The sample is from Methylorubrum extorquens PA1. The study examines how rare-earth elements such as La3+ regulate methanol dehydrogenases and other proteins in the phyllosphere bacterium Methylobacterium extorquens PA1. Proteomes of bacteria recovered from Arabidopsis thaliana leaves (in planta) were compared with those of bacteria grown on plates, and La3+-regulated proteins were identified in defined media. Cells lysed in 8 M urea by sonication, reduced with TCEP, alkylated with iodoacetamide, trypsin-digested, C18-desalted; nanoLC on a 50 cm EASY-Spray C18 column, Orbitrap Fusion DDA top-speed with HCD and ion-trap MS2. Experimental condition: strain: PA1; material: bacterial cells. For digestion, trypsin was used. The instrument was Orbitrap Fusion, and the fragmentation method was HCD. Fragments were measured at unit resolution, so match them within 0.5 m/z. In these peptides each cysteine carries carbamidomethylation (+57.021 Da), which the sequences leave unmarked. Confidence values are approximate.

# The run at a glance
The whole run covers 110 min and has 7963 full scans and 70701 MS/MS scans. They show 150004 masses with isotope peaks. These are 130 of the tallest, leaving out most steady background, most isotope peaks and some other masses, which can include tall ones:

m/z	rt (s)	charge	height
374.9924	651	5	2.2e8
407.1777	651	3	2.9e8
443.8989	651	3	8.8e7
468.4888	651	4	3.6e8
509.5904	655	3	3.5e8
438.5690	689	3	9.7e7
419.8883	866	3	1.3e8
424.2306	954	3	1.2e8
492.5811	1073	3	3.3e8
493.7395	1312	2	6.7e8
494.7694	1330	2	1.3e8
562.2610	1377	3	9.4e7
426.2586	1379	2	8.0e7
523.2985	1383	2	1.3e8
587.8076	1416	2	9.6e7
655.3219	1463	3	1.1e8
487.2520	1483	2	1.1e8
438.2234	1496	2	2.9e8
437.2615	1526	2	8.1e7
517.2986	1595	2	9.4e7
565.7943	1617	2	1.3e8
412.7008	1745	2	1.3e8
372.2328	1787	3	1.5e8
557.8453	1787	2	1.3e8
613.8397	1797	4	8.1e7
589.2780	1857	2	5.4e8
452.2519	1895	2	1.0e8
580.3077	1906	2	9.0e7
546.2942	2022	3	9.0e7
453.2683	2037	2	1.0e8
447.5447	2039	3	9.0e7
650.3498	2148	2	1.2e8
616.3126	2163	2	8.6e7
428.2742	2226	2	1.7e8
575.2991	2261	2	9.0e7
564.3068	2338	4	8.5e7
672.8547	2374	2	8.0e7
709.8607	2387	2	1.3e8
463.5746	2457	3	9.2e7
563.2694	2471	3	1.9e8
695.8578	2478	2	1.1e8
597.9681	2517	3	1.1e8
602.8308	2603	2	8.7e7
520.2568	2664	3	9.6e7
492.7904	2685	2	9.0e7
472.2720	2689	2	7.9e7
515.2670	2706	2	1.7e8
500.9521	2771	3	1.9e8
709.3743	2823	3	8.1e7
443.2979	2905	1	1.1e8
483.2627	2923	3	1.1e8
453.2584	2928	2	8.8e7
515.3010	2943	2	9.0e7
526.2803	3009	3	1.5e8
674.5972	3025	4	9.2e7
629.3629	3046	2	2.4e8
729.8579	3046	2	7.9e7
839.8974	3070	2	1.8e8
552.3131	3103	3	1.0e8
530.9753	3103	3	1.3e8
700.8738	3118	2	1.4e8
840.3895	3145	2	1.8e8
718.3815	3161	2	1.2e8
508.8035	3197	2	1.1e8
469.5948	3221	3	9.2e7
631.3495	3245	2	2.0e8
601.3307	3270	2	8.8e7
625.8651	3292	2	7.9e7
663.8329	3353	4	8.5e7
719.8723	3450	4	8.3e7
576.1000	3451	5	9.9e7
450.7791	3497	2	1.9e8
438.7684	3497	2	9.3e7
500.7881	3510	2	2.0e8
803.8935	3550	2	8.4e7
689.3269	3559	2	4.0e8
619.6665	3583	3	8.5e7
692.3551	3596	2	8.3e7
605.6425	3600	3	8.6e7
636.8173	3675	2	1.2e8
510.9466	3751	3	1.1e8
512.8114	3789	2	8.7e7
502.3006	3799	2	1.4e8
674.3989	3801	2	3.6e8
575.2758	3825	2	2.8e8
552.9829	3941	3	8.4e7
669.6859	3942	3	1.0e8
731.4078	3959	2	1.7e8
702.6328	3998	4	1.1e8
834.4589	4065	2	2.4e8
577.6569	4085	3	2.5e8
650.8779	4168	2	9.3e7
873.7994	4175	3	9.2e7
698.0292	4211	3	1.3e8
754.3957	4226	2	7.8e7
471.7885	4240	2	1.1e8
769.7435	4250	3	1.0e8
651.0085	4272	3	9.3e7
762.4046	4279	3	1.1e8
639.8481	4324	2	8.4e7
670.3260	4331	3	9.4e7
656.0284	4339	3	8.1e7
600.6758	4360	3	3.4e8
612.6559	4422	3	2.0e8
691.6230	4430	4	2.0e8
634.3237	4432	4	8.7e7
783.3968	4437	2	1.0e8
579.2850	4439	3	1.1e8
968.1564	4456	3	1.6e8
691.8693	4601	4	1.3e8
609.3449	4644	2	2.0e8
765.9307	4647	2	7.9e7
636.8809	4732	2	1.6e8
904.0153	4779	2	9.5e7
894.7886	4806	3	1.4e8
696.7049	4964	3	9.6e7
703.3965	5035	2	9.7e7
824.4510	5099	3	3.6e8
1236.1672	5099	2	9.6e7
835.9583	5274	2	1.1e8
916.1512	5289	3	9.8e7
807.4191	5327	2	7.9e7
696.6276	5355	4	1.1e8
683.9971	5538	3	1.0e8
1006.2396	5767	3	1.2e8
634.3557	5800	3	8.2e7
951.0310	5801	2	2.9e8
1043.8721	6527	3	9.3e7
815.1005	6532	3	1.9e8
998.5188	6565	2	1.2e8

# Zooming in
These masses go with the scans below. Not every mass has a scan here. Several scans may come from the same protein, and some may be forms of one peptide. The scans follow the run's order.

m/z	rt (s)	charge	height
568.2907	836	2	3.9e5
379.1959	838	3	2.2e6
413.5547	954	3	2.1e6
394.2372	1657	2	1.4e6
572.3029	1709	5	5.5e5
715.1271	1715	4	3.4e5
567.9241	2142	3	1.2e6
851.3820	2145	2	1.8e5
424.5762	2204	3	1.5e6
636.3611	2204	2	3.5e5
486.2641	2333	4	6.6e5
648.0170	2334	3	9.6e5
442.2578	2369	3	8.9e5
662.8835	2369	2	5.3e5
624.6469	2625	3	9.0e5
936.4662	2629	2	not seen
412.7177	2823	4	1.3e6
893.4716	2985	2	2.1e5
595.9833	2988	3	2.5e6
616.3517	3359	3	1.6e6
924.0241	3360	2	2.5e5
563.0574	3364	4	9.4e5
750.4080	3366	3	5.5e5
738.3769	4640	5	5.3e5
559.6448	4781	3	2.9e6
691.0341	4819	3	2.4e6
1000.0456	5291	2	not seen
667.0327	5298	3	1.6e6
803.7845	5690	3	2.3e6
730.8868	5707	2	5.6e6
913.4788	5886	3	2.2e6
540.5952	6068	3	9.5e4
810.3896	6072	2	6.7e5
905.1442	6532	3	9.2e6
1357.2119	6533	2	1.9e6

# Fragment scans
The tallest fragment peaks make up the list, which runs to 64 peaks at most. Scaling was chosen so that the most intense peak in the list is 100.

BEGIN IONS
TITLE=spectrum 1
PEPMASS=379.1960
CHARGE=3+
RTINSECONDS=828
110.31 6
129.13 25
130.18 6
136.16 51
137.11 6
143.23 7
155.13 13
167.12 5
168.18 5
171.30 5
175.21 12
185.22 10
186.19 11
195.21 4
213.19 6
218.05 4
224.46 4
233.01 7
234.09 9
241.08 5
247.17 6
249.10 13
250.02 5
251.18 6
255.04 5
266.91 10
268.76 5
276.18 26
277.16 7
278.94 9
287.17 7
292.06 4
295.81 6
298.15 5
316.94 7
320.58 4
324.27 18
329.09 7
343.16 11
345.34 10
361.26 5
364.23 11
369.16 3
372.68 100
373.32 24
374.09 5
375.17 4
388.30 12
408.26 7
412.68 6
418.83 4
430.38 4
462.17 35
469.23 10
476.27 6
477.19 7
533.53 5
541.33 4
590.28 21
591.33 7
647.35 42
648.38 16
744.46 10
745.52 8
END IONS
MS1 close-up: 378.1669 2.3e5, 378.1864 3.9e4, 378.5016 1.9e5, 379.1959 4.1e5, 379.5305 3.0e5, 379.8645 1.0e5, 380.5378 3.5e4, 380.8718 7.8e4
Proposed peptides:
1. LYDPGKGETR: very strong
Protein: Aspartyl/glutamyl-tRNA(Asn/Gln) amidotransferase subunit B (gatB, A9VWZ8, Methylorubrum extorquens)
Peak assignments:
175.21	y1
276.18	y2
462.17	y4
590.28	y5
295.81	y5²⁺
647.35	y6
324.27	y6²⁺
744.46	y7
372.68	y7²⁺
430.38	y8²⁺
249.10	a2 or y7³⁺
136.16	Y immonium
591.33	y5 M+1
648.38	y6 M+1

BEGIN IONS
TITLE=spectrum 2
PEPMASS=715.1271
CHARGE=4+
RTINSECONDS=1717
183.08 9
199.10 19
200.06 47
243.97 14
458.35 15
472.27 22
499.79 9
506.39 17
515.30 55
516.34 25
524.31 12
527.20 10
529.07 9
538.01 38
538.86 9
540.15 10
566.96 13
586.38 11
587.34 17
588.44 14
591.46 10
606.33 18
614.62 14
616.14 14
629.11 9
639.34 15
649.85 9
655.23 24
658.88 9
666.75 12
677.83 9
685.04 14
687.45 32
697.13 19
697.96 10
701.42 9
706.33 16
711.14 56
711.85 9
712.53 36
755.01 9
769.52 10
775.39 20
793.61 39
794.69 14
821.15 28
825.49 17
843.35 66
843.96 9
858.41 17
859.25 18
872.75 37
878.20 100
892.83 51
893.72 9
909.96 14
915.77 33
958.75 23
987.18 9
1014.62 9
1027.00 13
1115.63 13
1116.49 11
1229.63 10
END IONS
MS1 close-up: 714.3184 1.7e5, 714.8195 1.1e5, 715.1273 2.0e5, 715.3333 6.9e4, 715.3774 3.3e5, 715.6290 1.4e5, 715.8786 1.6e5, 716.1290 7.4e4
Proposed peptides:
1. ILGNHGVDHMVVGKRPGQTAETGQTVR: strong
Protein: UDP-N-acetylglucosamine 1-carboxyvinyltransferase (murA, A9W480, Methylorubrum extorquens)
Peak assignments:
793.61	y15²⁺
843.35	y16²⁺
892.83	y17²⁺
639.34	y18³⁺
1027.00	y19²⁺
685.04	y19³⁺
775.39	y22³⁺
878.20	y25³⁺
915.77	y26³⁺
472.27	b9²⁺
538.01	b10²⁺
587.34	b11²⁺
199.10	a2

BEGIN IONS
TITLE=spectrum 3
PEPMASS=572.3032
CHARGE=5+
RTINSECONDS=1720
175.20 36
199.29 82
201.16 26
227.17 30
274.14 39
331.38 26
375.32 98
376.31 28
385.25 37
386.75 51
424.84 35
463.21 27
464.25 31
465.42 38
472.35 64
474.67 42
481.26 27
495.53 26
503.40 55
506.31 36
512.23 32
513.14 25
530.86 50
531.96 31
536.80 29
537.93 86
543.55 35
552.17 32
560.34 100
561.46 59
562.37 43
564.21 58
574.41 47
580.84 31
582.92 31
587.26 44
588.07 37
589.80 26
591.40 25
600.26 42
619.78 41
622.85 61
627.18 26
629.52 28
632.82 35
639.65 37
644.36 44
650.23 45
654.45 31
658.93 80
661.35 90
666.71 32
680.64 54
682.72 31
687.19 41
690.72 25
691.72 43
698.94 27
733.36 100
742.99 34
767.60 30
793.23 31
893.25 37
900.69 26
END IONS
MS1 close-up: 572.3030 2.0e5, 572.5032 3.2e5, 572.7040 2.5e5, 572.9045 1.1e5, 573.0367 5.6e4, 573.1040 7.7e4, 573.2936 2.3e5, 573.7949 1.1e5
Proposed peptides:
1. ILGNHGVDHMVVGKRPGQTAETGQTVR: very strong
Protein: UDP-N-acetylglucosamine 1-carboxyvinyltransferase (murA, A9W480, Methylorubrum extorquens)
Peak assignments:
175.20	y1
274.14	y2
375.32	y3
503.40	y4
560.34	y5
661.35	y6
331.38	y6²⁺
227.17	b2
472.35	b9²⁺
537.93	b10²⁺
199.29	a2
574.41	b6-H2O or y11²⁺
376.31	y3 M+1

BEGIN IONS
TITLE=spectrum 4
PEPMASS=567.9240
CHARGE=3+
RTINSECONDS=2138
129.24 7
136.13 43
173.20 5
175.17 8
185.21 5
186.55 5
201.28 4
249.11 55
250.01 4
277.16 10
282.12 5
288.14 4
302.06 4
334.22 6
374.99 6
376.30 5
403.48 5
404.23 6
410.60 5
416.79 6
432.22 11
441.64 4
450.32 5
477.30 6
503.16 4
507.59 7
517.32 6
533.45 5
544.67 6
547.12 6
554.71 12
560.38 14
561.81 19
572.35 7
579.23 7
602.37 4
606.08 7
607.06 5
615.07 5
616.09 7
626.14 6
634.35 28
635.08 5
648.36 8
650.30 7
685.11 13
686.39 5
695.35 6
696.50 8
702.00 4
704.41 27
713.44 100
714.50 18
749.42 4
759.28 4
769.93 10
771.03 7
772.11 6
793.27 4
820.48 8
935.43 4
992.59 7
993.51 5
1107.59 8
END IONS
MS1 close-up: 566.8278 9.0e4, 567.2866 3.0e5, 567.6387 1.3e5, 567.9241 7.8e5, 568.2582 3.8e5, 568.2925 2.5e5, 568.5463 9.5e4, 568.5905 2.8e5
Proposed peptides:
1. YLGTCDGDMEKGSLR: very strong
Protein: Aspartyl/glutamyl-tRNA(Asn/Gln) amidotransferase subunit B (gatB, A9VWZ8, Methylorubrum extorquens)
Peak assignments:
175.17	y1
288.14	y2
432.22	y4
560.38	y5
820.48	y7
935.43	y8
992.59	y9
1107.59	y10
554.71	y10²⁺
634.35	y11²⁺
685.11	y12²⁺
713.44	y13²⁺
769.93	y14²⁺
277.16	b2
334.22	b3
704.41	y13-H2O²⁺
249.11	a2
136.13	Y immonium
993.51	y9 M+1

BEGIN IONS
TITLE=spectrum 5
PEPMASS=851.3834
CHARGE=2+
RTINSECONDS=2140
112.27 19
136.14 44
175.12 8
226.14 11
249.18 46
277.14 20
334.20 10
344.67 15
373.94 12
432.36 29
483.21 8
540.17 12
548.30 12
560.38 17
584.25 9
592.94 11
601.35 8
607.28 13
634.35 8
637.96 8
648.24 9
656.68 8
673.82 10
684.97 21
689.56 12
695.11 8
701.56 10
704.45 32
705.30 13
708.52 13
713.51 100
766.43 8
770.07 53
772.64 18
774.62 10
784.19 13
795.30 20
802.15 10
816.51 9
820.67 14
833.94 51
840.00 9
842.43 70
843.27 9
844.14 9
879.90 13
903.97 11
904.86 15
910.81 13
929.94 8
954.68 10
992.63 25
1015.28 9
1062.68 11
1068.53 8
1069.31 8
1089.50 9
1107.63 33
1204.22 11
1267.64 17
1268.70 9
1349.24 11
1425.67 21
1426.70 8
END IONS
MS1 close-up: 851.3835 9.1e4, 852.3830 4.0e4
The same neutral mass as scan 4, at another charge and at about the same time. The peaks in common include scan 4's y5, y7, y9, y10, y11²⁺, y12²⁺, y13²⁺ and y14²⁺.
Proposed peptides:
1. YLGTCDGDMEKGSLR: very strong
Protein: Aspartyl/glutamyl-tRNA(Asn/Gln) amidotransferase subunit B (gatB, A9VWZ8, Methylorubrum extorquens)
Peak assignments:
175.12	y1
432.36	y4
560.38	y5
689.56	y6
820.67	y7
992.63	y9
1107.63	y10
1267.64	y11
634.35	y11²⁺
684.97	y12²⁺
1425.67	y13
713.51	y13²⁺
770.07	y14²⁺
277.14	b2
334.20	b3
704.45	y13-H2O²⁺
249.18	a2
842.43	prec-H2O²⁺
1268.70	y11 M+1
1426.70	y13 M+1

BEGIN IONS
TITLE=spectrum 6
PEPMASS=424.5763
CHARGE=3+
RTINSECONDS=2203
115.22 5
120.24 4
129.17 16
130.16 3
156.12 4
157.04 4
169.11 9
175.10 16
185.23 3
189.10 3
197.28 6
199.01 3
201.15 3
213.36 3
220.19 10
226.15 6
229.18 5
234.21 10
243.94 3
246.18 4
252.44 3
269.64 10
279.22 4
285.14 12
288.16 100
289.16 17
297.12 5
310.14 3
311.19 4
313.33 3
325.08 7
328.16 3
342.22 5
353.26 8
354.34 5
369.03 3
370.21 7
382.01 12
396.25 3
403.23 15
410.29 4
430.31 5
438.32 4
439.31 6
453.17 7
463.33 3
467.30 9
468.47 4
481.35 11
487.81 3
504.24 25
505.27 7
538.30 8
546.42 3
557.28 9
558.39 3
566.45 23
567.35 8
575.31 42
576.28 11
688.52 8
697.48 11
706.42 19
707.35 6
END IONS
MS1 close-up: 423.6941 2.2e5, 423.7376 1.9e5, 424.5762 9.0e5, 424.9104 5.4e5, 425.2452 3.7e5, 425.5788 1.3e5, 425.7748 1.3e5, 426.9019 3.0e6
Proposed peptides:
1. LKGAPVMATDLR: very strong
Protein: UDP-N-acetylglucosamine 1-carboxyvinyltransferase (murA, A9W480, Methylorubrum extorquens)
Peak assignments:
175.10	y1
288.16	y2
403.23	y3
504.24	y4
575.31	y5
706.42	y6
370.21	b4
467.30	b5
234.21	b5²⁺
566.45	b6
697.48	b7
557.28	y5-H2O
353.26	b4-NH3
468.47	b5 M+1
505.27	y4 M+1
558.39	y5-H2O M+1
567.35	b6 M+1
576.28	y5 M+1
707.35	y6 M+1

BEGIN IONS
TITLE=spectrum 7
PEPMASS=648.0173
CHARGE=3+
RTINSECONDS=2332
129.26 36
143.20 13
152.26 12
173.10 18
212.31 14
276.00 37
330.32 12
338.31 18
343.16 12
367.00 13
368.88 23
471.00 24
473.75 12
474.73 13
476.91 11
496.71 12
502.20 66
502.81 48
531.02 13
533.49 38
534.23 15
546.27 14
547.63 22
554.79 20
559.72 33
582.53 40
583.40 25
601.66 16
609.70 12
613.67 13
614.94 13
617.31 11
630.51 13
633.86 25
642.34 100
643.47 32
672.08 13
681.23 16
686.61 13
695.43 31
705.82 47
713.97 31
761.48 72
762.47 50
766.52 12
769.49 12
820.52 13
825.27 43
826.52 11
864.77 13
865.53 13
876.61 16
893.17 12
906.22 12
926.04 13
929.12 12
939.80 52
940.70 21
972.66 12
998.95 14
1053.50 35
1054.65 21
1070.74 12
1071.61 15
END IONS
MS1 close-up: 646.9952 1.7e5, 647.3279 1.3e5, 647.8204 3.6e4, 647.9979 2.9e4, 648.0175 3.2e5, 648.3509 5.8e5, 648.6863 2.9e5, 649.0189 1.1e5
Proposed peptides:
1. RQIAILEDGGKIDQETR: very strong
Protein: Aspartyl/glutamyl-tRNA(Asn/Gln) amidotransferase subunit B (gatB, A9VWZ8, Methylorubrum extorquens)
Peak assignments:
276.00	y2
533.49	y4
761.48	y6
473.75	y8²⁺
502.20	y9²⁺
559.72	y10²⁺
681.23	y12²⁺
143.20	b2²⁺
582.53	b5
695.43	b6
939.80	b8
1053.50	b10
705.82	b13²⁺
769.49	b14²⁺
825.27	b15-H2O²⁺
129.26	a1
642.34	prec-H2O³⁺
940.70	b8 M+1
1054.65	b10 M+1

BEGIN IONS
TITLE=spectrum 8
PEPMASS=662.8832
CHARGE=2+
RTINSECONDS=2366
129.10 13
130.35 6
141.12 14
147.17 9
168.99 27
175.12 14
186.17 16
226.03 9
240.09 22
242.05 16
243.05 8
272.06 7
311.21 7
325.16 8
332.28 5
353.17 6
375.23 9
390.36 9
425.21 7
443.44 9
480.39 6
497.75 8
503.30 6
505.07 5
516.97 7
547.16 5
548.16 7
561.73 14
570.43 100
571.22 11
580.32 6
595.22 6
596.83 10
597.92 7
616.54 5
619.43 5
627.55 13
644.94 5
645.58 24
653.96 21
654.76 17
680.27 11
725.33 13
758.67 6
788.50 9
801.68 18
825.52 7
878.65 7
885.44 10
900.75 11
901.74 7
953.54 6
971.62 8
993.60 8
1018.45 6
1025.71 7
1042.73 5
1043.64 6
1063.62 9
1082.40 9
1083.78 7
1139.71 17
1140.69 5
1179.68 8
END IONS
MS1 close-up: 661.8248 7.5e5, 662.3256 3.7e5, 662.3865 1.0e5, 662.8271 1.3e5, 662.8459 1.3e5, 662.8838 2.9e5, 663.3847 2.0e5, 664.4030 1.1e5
Proposed peptides:
1. ANPAAVNALLKDK: very strong
Protein: Aspartyl/glutamyl-tRNA(Asn/Gln) amidotransferase subunit B (gatB, A9VWZ8, Methylorubrum extorquens)
Peak assignments:
147.17	y1
390.36	y3
503.30	y4
616.54	y5
801.68	y7
900.75	y8
971.62	y9
1042.73	y10
1139.71	y11
570.43	y11²⁺
627.55	y12²⁺
186.17	b2
425.21	b5
1063.62	b11
129.10	y1-H2O
1025.71	y10-NH3
168.99	b2-NH3
653.96	prec-H2O²⁺
901.74	y8 M+1
1140.69	y11 M+1

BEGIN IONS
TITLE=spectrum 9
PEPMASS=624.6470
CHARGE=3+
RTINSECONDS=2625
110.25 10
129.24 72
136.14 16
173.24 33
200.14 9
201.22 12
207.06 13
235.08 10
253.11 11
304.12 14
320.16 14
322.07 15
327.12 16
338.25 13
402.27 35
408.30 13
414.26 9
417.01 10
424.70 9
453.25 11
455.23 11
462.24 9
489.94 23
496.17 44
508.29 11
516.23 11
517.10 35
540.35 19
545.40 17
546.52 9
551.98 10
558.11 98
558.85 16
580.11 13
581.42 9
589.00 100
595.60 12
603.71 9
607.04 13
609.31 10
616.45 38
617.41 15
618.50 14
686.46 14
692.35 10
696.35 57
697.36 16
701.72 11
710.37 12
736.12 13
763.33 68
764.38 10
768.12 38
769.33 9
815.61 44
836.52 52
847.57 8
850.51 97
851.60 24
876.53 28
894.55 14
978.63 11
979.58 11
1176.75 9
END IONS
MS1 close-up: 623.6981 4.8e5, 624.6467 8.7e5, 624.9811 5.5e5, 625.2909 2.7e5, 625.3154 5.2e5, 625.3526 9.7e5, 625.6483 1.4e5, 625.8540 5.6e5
Proposed peptides:
1. SLHDQDPTKSFVDLNR: very strong
Protein: Aspartyl/glutamyl-tRNA(Asn/Gln) amidotransferase subunit B (gatB, A9VWZ8, Methylorubrum extorquens)
Peak assignments:
402.27	y3
517.10	y4
616.45	y5
763.33	y6
850.51	y7
978.63	y8
489.94	y8²⁺
327.12	y8³⁺
540.35	y9²⁺
1176.75	y10
589.00	y10²⁺
710.37	y12²⁺
768.12	y13²⁺
836.52	y14²⁺
558.11	y14³⁺
201.22	b2
338.25	b3
453.25	b4
581.42	b5
696.35	b6
894.55	b8
736.12	b13²⁺
320.16	b3-H2O
173.24	a2
110.25	H immonium
617.41	y5 M+1
697.36	b6 M+1
764.38	y6 M+1
851.60	y7 M+1

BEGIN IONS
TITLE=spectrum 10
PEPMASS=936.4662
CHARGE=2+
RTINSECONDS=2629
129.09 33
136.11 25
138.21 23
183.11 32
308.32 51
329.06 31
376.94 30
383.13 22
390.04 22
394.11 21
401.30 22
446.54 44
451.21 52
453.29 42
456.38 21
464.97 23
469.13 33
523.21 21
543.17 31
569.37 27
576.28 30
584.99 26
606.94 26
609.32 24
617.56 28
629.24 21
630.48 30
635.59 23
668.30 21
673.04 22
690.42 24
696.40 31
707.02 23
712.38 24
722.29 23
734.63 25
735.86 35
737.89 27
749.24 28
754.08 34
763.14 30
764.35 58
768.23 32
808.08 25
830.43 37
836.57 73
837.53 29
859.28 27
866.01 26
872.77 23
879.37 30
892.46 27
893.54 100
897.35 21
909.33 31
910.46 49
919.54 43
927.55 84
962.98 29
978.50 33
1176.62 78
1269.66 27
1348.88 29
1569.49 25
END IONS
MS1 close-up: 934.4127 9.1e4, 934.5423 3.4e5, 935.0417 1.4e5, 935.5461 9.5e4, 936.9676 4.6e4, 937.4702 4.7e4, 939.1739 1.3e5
The same neutral mass as scan 9, in a different charge state and at about the same time. Recurring here: scan 9's b4, b6, b13²⁺, y6, y8, y10, y13²⁺ and y14²⁺.
Proposed peptides:
1. SLHDQDPTKSFVDLNR: very strong
Protein: Aspartyl/glutamyl-tRNA(Asn/Gln) amidotransferase subunit B (gatB, A9VWZ8, Methylorubrum extorquens)
Peak assignments:
763.14	y6
978.50	y8
1176.62	y10
768.23	y13²⁺
836.57	y14²⁺
453.29	b4
696.40	b6
735.86	b13²⁺
183.11	b2-H2O
668.30	a6
927.55	prec-H2O²⁺

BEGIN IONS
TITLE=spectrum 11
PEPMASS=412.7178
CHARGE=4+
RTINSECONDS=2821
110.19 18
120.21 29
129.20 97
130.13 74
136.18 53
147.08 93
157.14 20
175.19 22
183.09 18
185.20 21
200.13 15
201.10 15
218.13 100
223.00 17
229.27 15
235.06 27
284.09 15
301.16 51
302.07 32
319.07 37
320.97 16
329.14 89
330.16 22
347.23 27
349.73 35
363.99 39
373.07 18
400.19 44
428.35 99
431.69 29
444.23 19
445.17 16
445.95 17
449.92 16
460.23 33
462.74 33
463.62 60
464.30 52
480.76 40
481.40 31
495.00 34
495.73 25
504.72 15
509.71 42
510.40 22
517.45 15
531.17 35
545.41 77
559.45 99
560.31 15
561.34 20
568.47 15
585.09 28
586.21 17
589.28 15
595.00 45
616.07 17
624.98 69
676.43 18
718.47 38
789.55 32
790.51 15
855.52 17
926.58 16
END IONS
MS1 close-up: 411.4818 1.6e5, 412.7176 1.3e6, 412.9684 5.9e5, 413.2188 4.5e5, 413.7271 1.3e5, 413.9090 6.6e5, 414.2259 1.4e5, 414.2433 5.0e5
Proposed peptides:
1. VYHLDRGFEALEAK: very strong
Protein: UDP-N-acetylglucosamine 1-carboxyvinyltransferase (murA, A9W480, Methylorubrum extorquens)
Peak assignments:
147.08	y1
218.13	y2
347.23	y3
460.23	y4
531.17	y5
568.47	y10²⁺
624.98	y11²⁺
462.74	y12³⁺
400.19	b3
495.00	b8²⁺
559.45	b9²⁺
595.00	b10²⁺
200.13	y2-H2O
235.06	a2
201.10	y2-NH3 or b3²⁺
110.19	H immonium
136.18	Y immonium

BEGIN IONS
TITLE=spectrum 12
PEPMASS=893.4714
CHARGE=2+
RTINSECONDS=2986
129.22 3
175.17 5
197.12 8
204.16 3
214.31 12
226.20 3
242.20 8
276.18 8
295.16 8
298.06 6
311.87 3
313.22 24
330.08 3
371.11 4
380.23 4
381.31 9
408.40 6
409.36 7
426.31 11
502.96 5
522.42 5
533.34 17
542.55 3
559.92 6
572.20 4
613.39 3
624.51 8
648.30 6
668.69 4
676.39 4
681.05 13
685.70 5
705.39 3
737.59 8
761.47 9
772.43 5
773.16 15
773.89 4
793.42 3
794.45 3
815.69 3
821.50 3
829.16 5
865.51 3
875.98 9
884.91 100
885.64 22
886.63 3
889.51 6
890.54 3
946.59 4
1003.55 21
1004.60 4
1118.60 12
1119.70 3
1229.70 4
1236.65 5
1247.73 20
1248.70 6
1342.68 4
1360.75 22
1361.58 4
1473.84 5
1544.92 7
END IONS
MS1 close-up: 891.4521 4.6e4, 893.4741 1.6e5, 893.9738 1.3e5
Compared with scan 7, this peptide measures about 156.10 Da lighter. Recurring here: that scan's y2, y4, y6, y10²⁺ and y12²⁺. Moved by the same mass: scan 7's b5 to 426.31 (b4 here).
Proposed peptides:
1. QIAILEDGGKIDQETR: very strong
Protein: Aspartyl/glutamyl-tRNA(Asn/Gln) amidotransferase subunit B (gatB, A9VWZ8, Methylorubrum extorquens)
Peak assignments:
175.17	y1
276.18	y2
533.34	y4
648.30	y5
761.47	y6
889.51	y7
946.59	y8
1003.55	y9
1118.60	y10
559.92	y10²⁺
1247.73	y11
624.51	y11²⁺
1360.75	y12
681.05	y12²⁺
1473.84	y13
737.59	y13²⁺
1544.92	y14
773.16	y14²⁺
242.20	b2
313.22	b3
426.31	b4
1229.70	y11-H2O
1342.68	y12-H2O
295.16	b3-H2O
408.40	b4-H2O
409.36	b4-NH3
522.42	b5-NH3
1236.65	b12-NH3
214.31	a2
884.91	prec-H2O²⁺
890.54	y7 M+1
1004.60	y9 M+1
1119.70	y10 M+1
1248.70	y11 M+1
1361.58	y12 M+1

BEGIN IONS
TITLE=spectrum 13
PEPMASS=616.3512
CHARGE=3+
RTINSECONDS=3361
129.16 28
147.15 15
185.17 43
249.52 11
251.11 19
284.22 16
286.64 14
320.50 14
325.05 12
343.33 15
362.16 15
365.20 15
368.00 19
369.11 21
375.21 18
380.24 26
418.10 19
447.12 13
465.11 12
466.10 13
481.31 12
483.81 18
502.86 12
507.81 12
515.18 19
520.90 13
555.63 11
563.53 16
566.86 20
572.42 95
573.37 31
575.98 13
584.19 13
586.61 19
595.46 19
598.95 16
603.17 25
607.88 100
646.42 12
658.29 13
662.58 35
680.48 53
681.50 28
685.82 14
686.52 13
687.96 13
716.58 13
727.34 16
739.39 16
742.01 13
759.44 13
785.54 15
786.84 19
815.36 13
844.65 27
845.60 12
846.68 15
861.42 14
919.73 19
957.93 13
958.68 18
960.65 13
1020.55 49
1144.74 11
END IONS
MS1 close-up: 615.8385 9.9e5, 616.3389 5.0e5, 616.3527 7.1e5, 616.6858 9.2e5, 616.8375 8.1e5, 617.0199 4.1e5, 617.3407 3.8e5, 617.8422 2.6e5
Proposed peptides:
1. IHITGGTPLNGTIPISGAK: very strong
Protein: UDP-N-acetylglucosamine 1-carboxyvinyltransferase (murA, A9W480, Methylorubrum extorquens)
Peak assignments:
147.15	y1
362.16	y4
572.42	y6
343.33	y7²⁺
251.11	b2
680.48	b7
502.86	b10²⁺
662.58	b7-H2O
759.44	b8-H2O
573.37	y6 M+1
681.50	b7 M+1

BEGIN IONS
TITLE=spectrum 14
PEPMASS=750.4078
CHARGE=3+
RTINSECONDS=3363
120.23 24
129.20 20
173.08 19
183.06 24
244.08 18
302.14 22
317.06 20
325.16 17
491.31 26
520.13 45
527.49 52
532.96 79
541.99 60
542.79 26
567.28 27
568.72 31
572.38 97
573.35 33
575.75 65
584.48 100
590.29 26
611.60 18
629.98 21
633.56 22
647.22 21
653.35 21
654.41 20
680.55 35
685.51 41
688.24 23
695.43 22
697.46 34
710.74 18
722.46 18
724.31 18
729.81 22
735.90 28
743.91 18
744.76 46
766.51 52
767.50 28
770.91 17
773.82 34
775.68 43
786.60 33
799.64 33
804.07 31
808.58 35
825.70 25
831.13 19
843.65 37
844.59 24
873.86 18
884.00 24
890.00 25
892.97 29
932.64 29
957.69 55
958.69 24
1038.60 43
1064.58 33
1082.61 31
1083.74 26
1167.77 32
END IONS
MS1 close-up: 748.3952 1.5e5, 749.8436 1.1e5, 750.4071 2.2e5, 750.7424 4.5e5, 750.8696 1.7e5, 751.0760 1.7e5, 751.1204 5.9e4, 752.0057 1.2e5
Compared with scan 13, this peptide measures about 402.17 Da heavier. The peaks in common include that scan's y6. Moved by the same mass: scan 13's b2 to 653.35 (b5 here), b7 to 1082.61 (b10 here).
Proposed peptides:
1. MDRIHITGGTPLNGTIPISGAK: strong
Protein: UDP-N-acetylglucosamine 1-carboxyvinyltransferase (murA, A9W480, Methylorubrum extorquens)
Peak assignments:
572.38	y6
685.51	y7
786.60	y8
843.65	y9
957.69	y10
1167.77	y12
584.48	y12²⁺
653.35	b5
766.51	b6
491.31	b9²⁺
1082.61	b10
541.99	b10²⁺
590.29	b11²⁺
647.22	b12²⁺
129.20	y1-H2O
1064.58	b10-H2O
744.76	prec-H2O³⁺
573.35	y6 M+1
767.50	b6 M+1
844.59	y9 M+1
958.69	y10 M+1
1083.74	b10 M+1

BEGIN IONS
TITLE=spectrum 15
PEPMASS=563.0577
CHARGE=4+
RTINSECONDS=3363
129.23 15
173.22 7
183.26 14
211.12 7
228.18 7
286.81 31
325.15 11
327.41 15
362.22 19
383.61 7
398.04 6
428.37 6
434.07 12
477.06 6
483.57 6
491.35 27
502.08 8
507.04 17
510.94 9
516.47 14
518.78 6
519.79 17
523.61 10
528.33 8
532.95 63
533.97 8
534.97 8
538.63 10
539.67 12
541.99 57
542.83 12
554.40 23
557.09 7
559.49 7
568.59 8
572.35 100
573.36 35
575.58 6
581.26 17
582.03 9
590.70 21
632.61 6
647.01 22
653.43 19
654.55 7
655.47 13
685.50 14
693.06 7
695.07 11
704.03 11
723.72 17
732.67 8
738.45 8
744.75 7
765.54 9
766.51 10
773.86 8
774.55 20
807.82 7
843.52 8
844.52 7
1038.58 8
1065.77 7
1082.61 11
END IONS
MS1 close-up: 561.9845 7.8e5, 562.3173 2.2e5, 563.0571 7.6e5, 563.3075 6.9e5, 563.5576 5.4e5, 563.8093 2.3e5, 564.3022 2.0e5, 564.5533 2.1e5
Same neutral mass as scan 14, at another charge and at about the same time. Recurring here: scan 14's b9²⁺, b10, b10²⁺, b11²⁺, b12²⁺, y6, y7 and y9.
Proposed peptides:
1. MDRIHITGGTPLNGTIPISGAK: very strong
Protein: UDP-N-acetylglucosamine 1-carboxyvinyltransferase (murA, A9W480, Methylorubrum extorquens)
Peak assignments:
362.22	y4
572.35	y6
286.81	y6²⁺
685.50	y7
843.52	y9
516.47	b4
653.43	b5
327.41	b5²⁺
766.51	b6
491.35	b9²⁺
1082.61	b10
541.99	b10²⁺
590.70	b11²⁺
647.01	b12²⁺
704.03	b13²⁺
732.67	b14²⁺
575.58	y12-H2O²⁺
532.95	b10-H2O²⁺
695.07	b13-H2O²⁺
723.72	b14-H2O²⁺
738.45	a6
573.36	y6 M+1
654.55	b5 M+1

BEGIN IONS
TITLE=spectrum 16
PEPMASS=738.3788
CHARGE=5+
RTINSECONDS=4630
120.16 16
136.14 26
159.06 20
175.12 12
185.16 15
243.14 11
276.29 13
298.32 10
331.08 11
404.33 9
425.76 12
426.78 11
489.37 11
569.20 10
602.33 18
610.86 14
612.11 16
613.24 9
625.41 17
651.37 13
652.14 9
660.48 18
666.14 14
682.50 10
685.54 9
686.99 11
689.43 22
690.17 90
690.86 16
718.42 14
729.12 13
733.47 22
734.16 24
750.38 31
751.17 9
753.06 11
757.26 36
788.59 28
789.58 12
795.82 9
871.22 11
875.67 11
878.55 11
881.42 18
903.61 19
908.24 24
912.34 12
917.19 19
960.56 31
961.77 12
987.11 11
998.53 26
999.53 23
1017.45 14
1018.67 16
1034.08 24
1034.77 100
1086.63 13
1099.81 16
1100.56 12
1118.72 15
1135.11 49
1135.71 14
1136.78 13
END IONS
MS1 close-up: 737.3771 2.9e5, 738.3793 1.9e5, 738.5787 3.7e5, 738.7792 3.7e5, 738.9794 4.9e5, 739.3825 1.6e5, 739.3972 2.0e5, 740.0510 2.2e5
Proposed peptides:
1. LGGTRHEVLPDRIETGTYAMAVAMTGGDVSLVNTR: very strong
Protein: UDP-N-acetylglucosamine 1-carboxyvinyltransferase (murA, A9W480, Methylorubrum extorquens)
Peak assignments:
175.12	y1
276.29	y2
489.37	y4
602.33	y5
689.43	y6
788.59	y7
903.61	y8
960.56	y9
1017.45	y10
1118.72	y11
625.41	y12²⁺
243.14	b5²⁺
425.76	b8²⁺
917.19	b17²⁺
1034.08	b19²⁺
690.17	b19³⁺
1099.81	b20²⁺
1135.11	b21²⁺
757.26	b21³⁺
908.24	b17-H2O²⁺
733.47	b7-H2O or b20³⁺
998.53	b18²⁺ or y20-H2O²⁺
1100.56	y11-H2O or b32³⁺
136.14	Y immonium
789.58	y7 M+1

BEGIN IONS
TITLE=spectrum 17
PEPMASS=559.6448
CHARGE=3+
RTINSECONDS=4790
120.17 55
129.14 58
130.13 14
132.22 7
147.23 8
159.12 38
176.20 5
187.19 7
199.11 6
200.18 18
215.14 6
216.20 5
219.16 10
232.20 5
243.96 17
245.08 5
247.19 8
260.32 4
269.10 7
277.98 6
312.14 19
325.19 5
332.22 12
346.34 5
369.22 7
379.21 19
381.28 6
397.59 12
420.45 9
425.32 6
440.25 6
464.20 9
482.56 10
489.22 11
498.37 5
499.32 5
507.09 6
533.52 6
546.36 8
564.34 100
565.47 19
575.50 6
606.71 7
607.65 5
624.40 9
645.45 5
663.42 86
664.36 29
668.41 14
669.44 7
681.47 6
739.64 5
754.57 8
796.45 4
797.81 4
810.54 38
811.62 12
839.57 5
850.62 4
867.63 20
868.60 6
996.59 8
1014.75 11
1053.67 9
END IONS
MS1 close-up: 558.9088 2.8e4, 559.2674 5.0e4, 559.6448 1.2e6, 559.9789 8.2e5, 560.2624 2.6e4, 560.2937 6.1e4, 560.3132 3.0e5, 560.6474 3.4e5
Proposed peptides:
1. AKPTLLGWFVGQTMK: very strong
Protein: Aspartyl/glutamyl-tRNA(Asn/Gln) amidotransferase subunit B (gatB, A9VWZ8, Methylorubrum extorquens)
Peak assignments:
147.23	y1
379.21	y3
564.34	y5
663.42	y6
810.54	y7
996.59	y8
1053.67	y9
739.64	y13²⁺
200.18	b2
624.40	b6
681.47	b7
867.63	b8
1014.75	b9
129.14	y1-H2O
489.22	y4-H2O
546.36	y5-H2O
645.45	y6-H2O
381.28	b4-NH3
332.22	y6²⁺ or b7-H2O²⁺
120.17	F immonium
159.12	W immonium
565.47	y5 M+1
664.36	y6 M+1
811.62	y7 M+1
868.60	b8 M+1

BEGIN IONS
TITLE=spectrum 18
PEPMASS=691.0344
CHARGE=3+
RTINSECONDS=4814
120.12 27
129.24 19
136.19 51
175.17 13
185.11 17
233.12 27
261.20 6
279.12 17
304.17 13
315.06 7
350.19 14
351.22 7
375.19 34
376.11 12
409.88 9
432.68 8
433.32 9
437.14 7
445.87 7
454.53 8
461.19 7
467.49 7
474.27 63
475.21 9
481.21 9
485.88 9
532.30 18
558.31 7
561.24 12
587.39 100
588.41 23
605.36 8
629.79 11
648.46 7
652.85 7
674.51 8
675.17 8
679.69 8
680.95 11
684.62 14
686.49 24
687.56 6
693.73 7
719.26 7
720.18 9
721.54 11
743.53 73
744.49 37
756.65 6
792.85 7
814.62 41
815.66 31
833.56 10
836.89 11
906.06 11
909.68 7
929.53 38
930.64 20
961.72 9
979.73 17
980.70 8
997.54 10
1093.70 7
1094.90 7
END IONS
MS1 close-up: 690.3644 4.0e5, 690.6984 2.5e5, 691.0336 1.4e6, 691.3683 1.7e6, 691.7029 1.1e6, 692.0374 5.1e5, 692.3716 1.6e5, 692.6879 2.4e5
Proposed peptides:
1. FIKDFGLSAYDAGVLVAER: very strong
Protein: Aspartyl/glutamyl-tRNA(Asn/Gln) amidotransferase subunit B (gatB, A9VWZ8, Methylorubrum extorquens)
Peak assignments:
175.17	y1
304.17	y2
375.19	y3
474.27	y4
587.39	y5
686.49	y6
743.53	y7
814.62	y8
929.53	y9
906.06	y17²⁺
261.20	b2
629.79	b11²⁺
684.62	b13-H2O²⁺
233.12	a2
120.12	F immonium
136.19	Y immonium
376.11	y3 M+1
475.21	y4 M+1
588.41	y5 M+1
687.56	y6 M+1
744.49	y7 M+1
930.64	y9 M+1

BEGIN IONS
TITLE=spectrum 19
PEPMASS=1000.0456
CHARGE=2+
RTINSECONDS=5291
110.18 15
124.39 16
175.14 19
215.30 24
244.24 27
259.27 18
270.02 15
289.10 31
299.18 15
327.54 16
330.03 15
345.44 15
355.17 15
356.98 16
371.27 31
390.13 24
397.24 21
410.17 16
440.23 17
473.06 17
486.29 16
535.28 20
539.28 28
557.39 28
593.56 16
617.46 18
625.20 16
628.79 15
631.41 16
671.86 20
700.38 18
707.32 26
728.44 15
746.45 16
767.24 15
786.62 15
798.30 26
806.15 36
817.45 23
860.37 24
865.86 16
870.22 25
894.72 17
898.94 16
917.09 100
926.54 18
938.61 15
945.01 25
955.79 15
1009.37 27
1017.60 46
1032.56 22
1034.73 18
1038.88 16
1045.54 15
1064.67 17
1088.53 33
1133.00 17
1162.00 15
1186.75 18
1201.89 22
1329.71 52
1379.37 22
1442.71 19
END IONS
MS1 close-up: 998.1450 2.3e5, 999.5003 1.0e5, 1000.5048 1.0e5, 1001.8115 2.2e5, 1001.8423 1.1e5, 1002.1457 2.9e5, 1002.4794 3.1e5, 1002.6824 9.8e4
Proposed peptides:
1. ASVSLVIGALAAEGETQINR: very strong
Protein: UDP-N-acetylglucosamine 1-carboxyvinyltransferase (murA, A9W480, Methylorubrum extorquens)
Peak assignments:
175.14	y1
289.10	y2
631.41	y5
817.45	y7
1017.60	y9
1088.53	y10
1201.89	y11
1329.71	y13
1442.71	y14
345.44	b4
557.39	b6
798.30	b9
440.23	b5-H2O
539.28	b6-H2O

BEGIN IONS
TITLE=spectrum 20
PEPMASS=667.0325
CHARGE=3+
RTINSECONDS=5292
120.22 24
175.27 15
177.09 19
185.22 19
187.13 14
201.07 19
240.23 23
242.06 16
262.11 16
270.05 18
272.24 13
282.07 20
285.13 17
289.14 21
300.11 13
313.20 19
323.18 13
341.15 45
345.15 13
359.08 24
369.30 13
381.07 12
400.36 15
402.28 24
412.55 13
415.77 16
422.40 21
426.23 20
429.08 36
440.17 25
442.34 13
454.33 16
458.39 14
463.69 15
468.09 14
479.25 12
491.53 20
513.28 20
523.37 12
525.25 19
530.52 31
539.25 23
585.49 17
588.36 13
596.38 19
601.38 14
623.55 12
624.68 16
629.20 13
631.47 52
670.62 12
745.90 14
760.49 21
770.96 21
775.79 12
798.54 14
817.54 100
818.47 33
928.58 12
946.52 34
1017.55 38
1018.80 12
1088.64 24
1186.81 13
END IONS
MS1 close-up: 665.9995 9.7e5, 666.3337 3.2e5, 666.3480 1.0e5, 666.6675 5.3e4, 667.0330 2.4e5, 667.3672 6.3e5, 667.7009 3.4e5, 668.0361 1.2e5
The same neutral mass as scan 19, in a different charge state and at about the same time. The peaks in common include that scan's b9, y1, y2, y5, y7, y9 and y10.
Proposed peptides:
1. ASVSLVIGALAAEGETQINR: very strong
Protein: UDP-N-acetylglucosamine 1-carboxyvinyltransferase (murA, A9W480, Methylorubrum extorquens)
Peak assignments:
175.27	y1
289.14	y2
402.28	y3
530.52	y4
631.47	y5
760.49	y6
817.54	y7
946.52	y8
1017.55	y9
1088.64	y10
601.38	y11²⁺
458.39	b5
670.62	b7
798.54	b9
272.24	y2-NH3
928.58	y8-H2O
240.23	b3-H2O
818.47	y7 M+1

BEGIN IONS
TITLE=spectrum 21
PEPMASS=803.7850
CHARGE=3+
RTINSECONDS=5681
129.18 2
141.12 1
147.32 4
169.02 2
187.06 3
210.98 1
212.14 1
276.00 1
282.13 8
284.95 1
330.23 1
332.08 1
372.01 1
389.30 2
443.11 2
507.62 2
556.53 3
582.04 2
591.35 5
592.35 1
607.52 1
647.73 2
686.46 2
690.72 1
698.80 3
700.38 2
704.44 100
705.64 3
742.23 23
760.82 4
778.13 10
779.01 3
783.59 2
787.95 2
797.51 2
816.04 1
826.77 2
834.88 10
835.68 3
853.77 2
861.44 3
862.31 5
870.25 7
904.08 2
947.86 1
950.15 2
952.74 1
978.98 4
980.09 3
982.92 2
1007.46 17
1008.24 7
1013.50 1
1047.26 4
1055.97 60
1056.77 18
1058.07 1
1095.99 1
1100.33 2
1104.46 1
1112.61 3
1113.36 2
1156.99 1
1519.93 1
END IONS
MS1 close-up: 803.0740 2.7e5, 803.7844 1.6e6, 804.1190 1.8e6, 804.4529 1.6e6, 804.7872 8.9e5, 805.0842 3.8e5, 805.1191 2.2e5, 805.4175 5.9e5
Proposed peptides:
1. VSLPGGCAIGTRPVNLLIMALEK: very strong
Protein: UDP-N-acetylglucosamine 1-carboxyvinyltransferase (murA, A9W480, Methylorubrum extorquens)
Peak assignments:
147.32	y1
591.35	y5
704.44	y6
778.13	y14²⁺
834.88	y15²⁺
870.25	y16²⁺
978.98	y18²⁺
1007.46	y19²⁺
1055.97	y20²⁺
1112.61	y21²⁺
187.06	b2
282.13	b3-H2O
742.23	b8 or y21³⁺
592.35	y5 M+1

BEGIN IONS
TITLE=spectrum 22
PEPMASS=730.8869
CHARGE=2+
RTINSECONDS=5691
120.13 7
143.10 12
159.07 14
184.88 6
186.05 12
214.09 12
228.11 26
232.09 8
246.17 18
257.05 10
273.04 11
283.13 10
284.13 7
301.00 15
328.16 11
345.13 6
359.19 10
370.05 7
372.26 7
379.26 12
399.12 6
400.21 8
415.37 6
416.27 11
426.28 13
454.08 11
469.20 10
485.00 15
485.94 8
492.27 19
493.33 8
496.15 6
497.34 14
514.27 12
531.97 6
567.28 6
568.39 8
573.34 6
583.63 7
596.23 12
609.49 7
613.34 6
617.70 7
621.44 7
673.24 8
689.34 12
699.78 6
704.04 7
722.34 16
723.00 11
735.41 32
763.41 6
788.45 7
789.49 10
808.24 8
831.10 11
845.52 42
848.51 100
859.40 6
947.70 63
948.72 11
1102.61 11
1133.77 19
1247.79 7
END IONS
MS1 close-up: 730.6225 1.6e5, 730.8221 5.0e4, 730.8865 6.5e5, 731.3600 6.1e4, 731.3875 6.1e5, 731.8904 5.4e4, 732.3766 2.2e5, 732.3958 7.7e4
Proposed peptides:
1. AAANWVINELFGR: very strong
Protein: Aspartyl/glutamyl-tRNA(Asn/Gln) amidotransferase subunit B (gatB, A9VWZ8, Methylorubrum extorquens)
Peak assignments:
232.09	y2
379.26	y3
492.27	y4
621.44	y5
735.41	y6
848.51	y7
947.70	y8
1133.77	y9
567.28	y9²⁺
1247.79	y10
143.10	b2
214.09	b3
328.16	b4
514.27	b5
613.34	b6
359.19	y6-H2O²⁺
496.15	b5-H2O
497.34	b5-NH3
596.23	b6-NH3
186.05	a3
120.13	F immonium
159.07	W immonium
493.33	y4 M+1
948.72	y8 M+1

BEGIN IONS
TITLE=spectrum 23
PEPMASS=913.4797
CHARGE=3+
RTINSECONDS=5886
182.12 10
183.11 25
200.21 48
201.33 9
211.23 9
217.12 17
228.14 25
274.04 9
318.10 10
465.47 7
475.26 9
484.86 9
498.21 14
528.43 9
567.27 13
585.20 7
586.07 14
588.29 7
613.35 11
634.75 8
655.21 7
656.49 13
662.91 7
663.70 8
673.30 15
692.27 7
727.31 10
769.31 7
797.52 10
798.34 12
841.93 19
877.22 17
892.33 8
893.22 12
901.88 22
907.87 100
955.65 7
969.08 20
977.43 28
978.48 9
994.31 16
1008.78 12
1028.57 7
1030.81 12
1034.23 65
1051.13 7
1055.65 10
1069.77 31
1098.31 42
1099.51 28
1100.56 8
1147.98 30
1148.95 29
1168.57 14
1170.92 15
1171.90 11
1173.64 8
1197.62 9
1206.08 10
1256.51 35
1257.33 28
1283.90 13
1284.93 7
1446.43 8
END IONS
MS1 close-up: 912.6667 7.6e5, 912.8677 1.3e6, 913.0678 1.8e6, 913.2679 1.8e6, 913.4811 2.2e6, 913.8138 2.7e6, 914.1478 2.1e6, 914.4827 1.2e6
Proposed peptides:
1. QVTDTGAIEAAVDAIIAANPDKVEQAK: strong
Protein: Aspartyl/glutamyl-tRNA(Asn/Gln) amidotransferase subunit B (gatB, A9VWZ8, Methylorubrum extorquens)
Peak assignments:
475.26	y4
1028.57	y9
586.07	y11²⁺
1283.90	y12
841.93	y16²⁺
877.22	y17²⁺
977.43	y19²⁺
1147.98	y23²⁺
1206.08	y24²⁺
1256.51	y25²⁺
228.14	b2
673.30	b7
655.21	b7-H2O
769.31	b8-NH3
662.91	b14-H2O²⁺
200.21	a2 or y2-H2O
907.87	prec-H2O³⁺
1284.93	y12 M+1

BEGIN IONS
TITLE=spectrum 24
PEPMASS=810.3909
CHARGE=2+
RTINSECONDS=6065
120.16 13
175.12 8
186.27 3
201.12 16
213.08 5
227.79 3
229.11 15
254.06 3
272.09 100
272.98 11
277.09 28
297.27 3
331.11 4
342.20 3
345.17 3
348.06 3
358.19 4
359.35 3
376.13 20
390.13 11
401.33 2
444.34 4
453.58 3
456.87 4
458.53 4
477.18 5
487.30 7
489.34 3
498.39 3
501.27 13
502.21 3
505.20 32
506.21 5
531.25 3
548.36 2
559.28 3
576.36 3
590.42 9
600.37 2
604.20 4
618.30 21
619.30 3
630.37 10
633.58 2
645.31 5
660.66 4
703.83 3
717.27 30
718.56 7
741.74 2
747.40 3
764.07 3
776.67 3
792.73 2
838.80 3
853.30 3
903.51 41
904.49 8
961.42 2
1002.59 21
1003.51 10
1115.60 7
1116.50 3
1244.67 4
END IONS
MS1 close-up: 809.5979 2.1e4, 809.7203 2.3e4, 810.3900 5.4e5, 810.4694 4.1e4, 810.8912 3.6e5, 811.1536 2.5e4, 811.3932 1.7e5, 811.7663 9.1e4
Proposed peptides:
1. DLFEIVWSEGGDPR: very strong
Protein: Aspartyl/glutamyl-tRNA(Asn/Gln) amidotransferase subunit B (gatB, A9VWZ8, Methylorubrum extorquens)
Peak assignments:
175.12	y1
272.09	y2
444.34	y4
501.27	y5
630.37	y6
717.27	y7
1002.59	y9
1115.60	y10
1244.67	y11
229.11	b2
376.13	b3
505.20	b4
618.30	b5
254.06	y2-H2O
358.19	b3-H2O
487.30	b4-H2O
600.37	b5-H2O
201.12	a2
348.06	a3
477.18	a4
590.42	a5
903.51	y8 or b7
120.16	F immonium
502.21	y5 M+1
506.21	b4 M+1
619.30	b5 M+1
1003.51	y9 M+1
1116.50	y10 M+1

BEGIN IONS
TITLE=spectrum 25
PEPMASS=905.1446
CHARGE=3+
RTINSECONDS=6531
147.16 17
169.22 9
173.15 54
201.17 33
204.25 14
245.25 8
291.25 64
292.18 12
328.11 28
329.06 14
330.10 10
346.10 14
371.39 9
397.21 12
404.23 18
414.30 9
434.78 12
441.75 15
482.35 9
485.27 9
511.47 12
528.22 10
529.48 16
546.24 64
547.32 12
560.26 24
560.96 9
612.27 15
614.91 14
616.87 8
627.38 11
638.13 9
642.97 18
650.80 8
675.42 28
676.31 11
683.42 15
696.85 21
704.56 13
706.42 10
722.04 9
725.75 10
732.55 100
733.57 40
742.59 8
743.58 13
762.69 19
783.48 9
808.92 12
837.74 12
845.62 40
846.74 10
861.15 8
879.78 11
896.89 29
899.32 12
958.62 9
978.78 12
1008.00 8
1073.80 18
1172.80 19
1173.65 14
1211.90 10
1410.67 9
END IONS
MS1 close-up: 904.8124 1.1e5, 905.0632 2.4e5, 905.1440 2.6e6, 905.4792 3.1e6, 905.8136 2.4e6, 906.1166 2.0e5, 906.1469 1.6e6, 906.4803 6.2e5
Proposed peptides:
1. SIEDTPVSAEQLGTIVDLIGDGVISGK: very strong
Protein: Aspartyl/glutamyl-tRNA(Asn/Gln) amidotransferase subunit B (gatB, A9VWZ8, Methylorubrum extorquens)
Peak assignments:
147.16	y1
204.25	y2
291.25	y3
404.23	y4
560.26	y6
675.42	y7
732.55	y8
845.62	y9
958.62	y10
1073.80	y11
1172.80	y12
201.17	b2
546.24	b5
742.59	b7
485.27	y5-H2O
528.22	b5-H2O
173.15	a2
547.32	b5 M+1
676.31	y7 M+1
733.57	y8 M+1
846.74	y9 M+1
1173.65	y12 M+1

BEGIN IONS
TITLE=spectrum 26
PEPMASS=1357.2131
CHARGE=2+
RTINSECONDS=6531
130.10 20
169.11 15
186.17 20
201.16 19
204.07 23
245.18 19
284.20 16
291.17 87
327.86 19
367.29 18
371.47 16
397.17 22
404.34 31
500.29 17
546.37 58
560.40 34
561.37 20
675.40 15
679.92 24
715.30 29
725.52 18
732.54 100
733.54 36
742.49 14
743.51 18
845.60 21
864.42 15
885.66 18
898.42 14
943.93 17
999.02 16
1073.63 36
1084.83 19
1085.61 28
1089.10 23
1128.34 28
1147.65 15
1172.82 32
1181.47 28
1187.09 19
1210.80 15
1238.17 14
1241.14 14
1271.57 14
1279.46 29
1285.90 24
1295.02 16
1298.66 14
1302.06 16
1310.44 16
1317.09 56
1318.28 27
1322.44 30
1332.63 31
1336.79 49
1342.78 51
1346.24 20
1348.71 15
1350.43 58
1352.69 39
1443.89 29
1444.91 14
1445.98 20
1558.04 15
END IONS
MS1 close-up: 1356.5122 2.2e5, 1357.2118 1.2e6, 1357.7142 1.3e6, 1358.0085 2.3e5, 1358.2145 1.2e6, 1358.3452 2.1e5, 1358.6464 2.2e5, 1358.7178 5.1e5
Same neutral mass as scan 25, at another charge and at about the same time. The peaks in common include that scan's y3, y4, y6, y7, y8, y9, y11 and y12.
Proposed peptides:
1. SIEDTPVSAEQLGTIVDLIGDGVISGK: very strong
Protein: Aspartyl/glutamyl-tRNA(Asn/Gln) amidotransferase subunit B (gatB, A9VWZ8, Methylorubrum extorquens)
Peak assignments:
204.07	y2
291.17	y3
404.34	y4
560.40	y6
675.40	y7
732.54	y8
845.60	y9
1073.63	y11
1172.82	y12
1285.90	y13
1443.89	y15
1084.83	y22²⁺
201.16	b2
546.37	b5
742.49	b7
130.10	y1-NH3
186.17	y2-H2O
733.54	y8 M+1
1444.91	y15 M+1

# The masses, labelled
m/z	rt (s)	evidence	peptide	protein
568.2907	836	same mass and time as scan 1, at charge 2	LYDPGKGETR	gatB
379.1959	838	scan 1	LYDPGKGETR	gatB
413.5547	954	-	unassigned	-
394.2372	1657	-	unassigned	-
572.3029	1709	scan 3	ILGNHGVDHMVVGKRPGQTAETGQTVR	murA
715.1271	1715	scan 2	ILGNHGVDHMVVGKRPGQTAETGQTVR	murA
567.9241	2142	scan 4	YLGTCDGDMEKGSLR	gatB
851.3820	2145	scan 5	YLGTCDGDMEKGSLR	gatB
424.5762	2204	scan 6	LKGAPVMATDLR	murA
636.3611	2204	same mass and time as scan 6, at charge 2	LKGAPVMATDLR	murA
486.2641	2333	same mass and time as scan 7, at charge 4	RQIAILEDGGKIDQETR	gatB
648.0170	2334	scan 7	RQIAILEDGGKIDQETR	gatB
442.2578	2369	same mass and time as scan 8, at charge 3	ANPAAVNALLKDK	gatB
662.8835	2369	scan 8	ANPAAVNALLKDK	gatB
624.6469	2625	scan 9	SLHDQDPTKSFVDLNR	gatB
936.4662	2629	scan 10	SLHDQDPTKSFVDLNR	gatB
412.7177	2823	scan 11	VYHLDRGFEALEAK	murA
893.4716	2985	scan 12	QIAILEDGGKIDQETR	gatB
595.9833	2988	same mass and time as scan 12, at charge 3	QIAILEDGGKIDQETR	gatB
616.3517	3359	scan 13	IHITGGTPLNGTIPISGAK	murA
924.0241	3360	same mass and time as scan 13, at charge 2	IHITGGTPLNGTIPISGAK	murA
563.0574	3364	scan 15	MDRIHITGGTPLNGTIPISGAK	murA
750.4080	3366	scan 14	MDRIHITGGTPLNGTIPISGAK	murA
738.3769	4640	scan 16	LGGTRHEVLPDRIETGTYAMAVAMTGGDVSLVNTR	murA
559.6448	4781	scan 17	AKPTLLGWFVGQTMK	gatB
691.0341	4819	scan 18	FIKDFGLSAYDAGVLVAER	gatB
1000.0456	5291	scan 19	ASVSLVIGALAAEGETQINR	murA
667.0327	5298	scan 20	ASVSLVIGALAAEGETQINR	murA
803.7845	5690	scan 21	VSLPGGCAIGTRPVNLLIMALEK	murA
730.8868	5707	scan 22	AAANWVINELFGR	gatB
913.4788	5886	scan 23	QVTDTGAIEAAVDAIIAANPDKVEQAK	gatB
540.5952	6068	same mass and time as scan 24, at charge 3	DLFEIVWSEGGDPR	gatB
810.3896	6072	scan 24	DLFEIVWSEGGDPR	gatB
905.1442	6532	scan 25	SIEDTPVSAEQLGTIVDLIGDGVISGK	gatB
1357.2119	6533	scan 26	SIEDTPVSAEQLGTIVDLIGDGVISGK	gatB

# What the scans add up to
- Scans 1, 4, 5, 7, 8, 9, 10, 12, 17, 18, 22, 23, 24, 25 and 26: 12 peptides of Aspartyl/glutamyl-tRNA(Asn/Gln) amidotransferase subunit B (gatB, A9VWZ8, Methylorubrum extorquens). These scans cover residues 146-161, 194-208, 247-273, 320-338, 355-367, 374-400, 404-417, 427-468 and 474-486 of its 490 residues.
- Scans 2, 3, 6, 11, 13, 14, 15, 16, 19, 20 and 21: 8 peptides of UDP-N-acetylglucosamine 1-carboxyvinyltransferase (murA, A9W480, Methylorubrum extorquens). These scans cover residues 1-22, 56-82, 120-142, 232-266 and 371-416 of its 429 residues.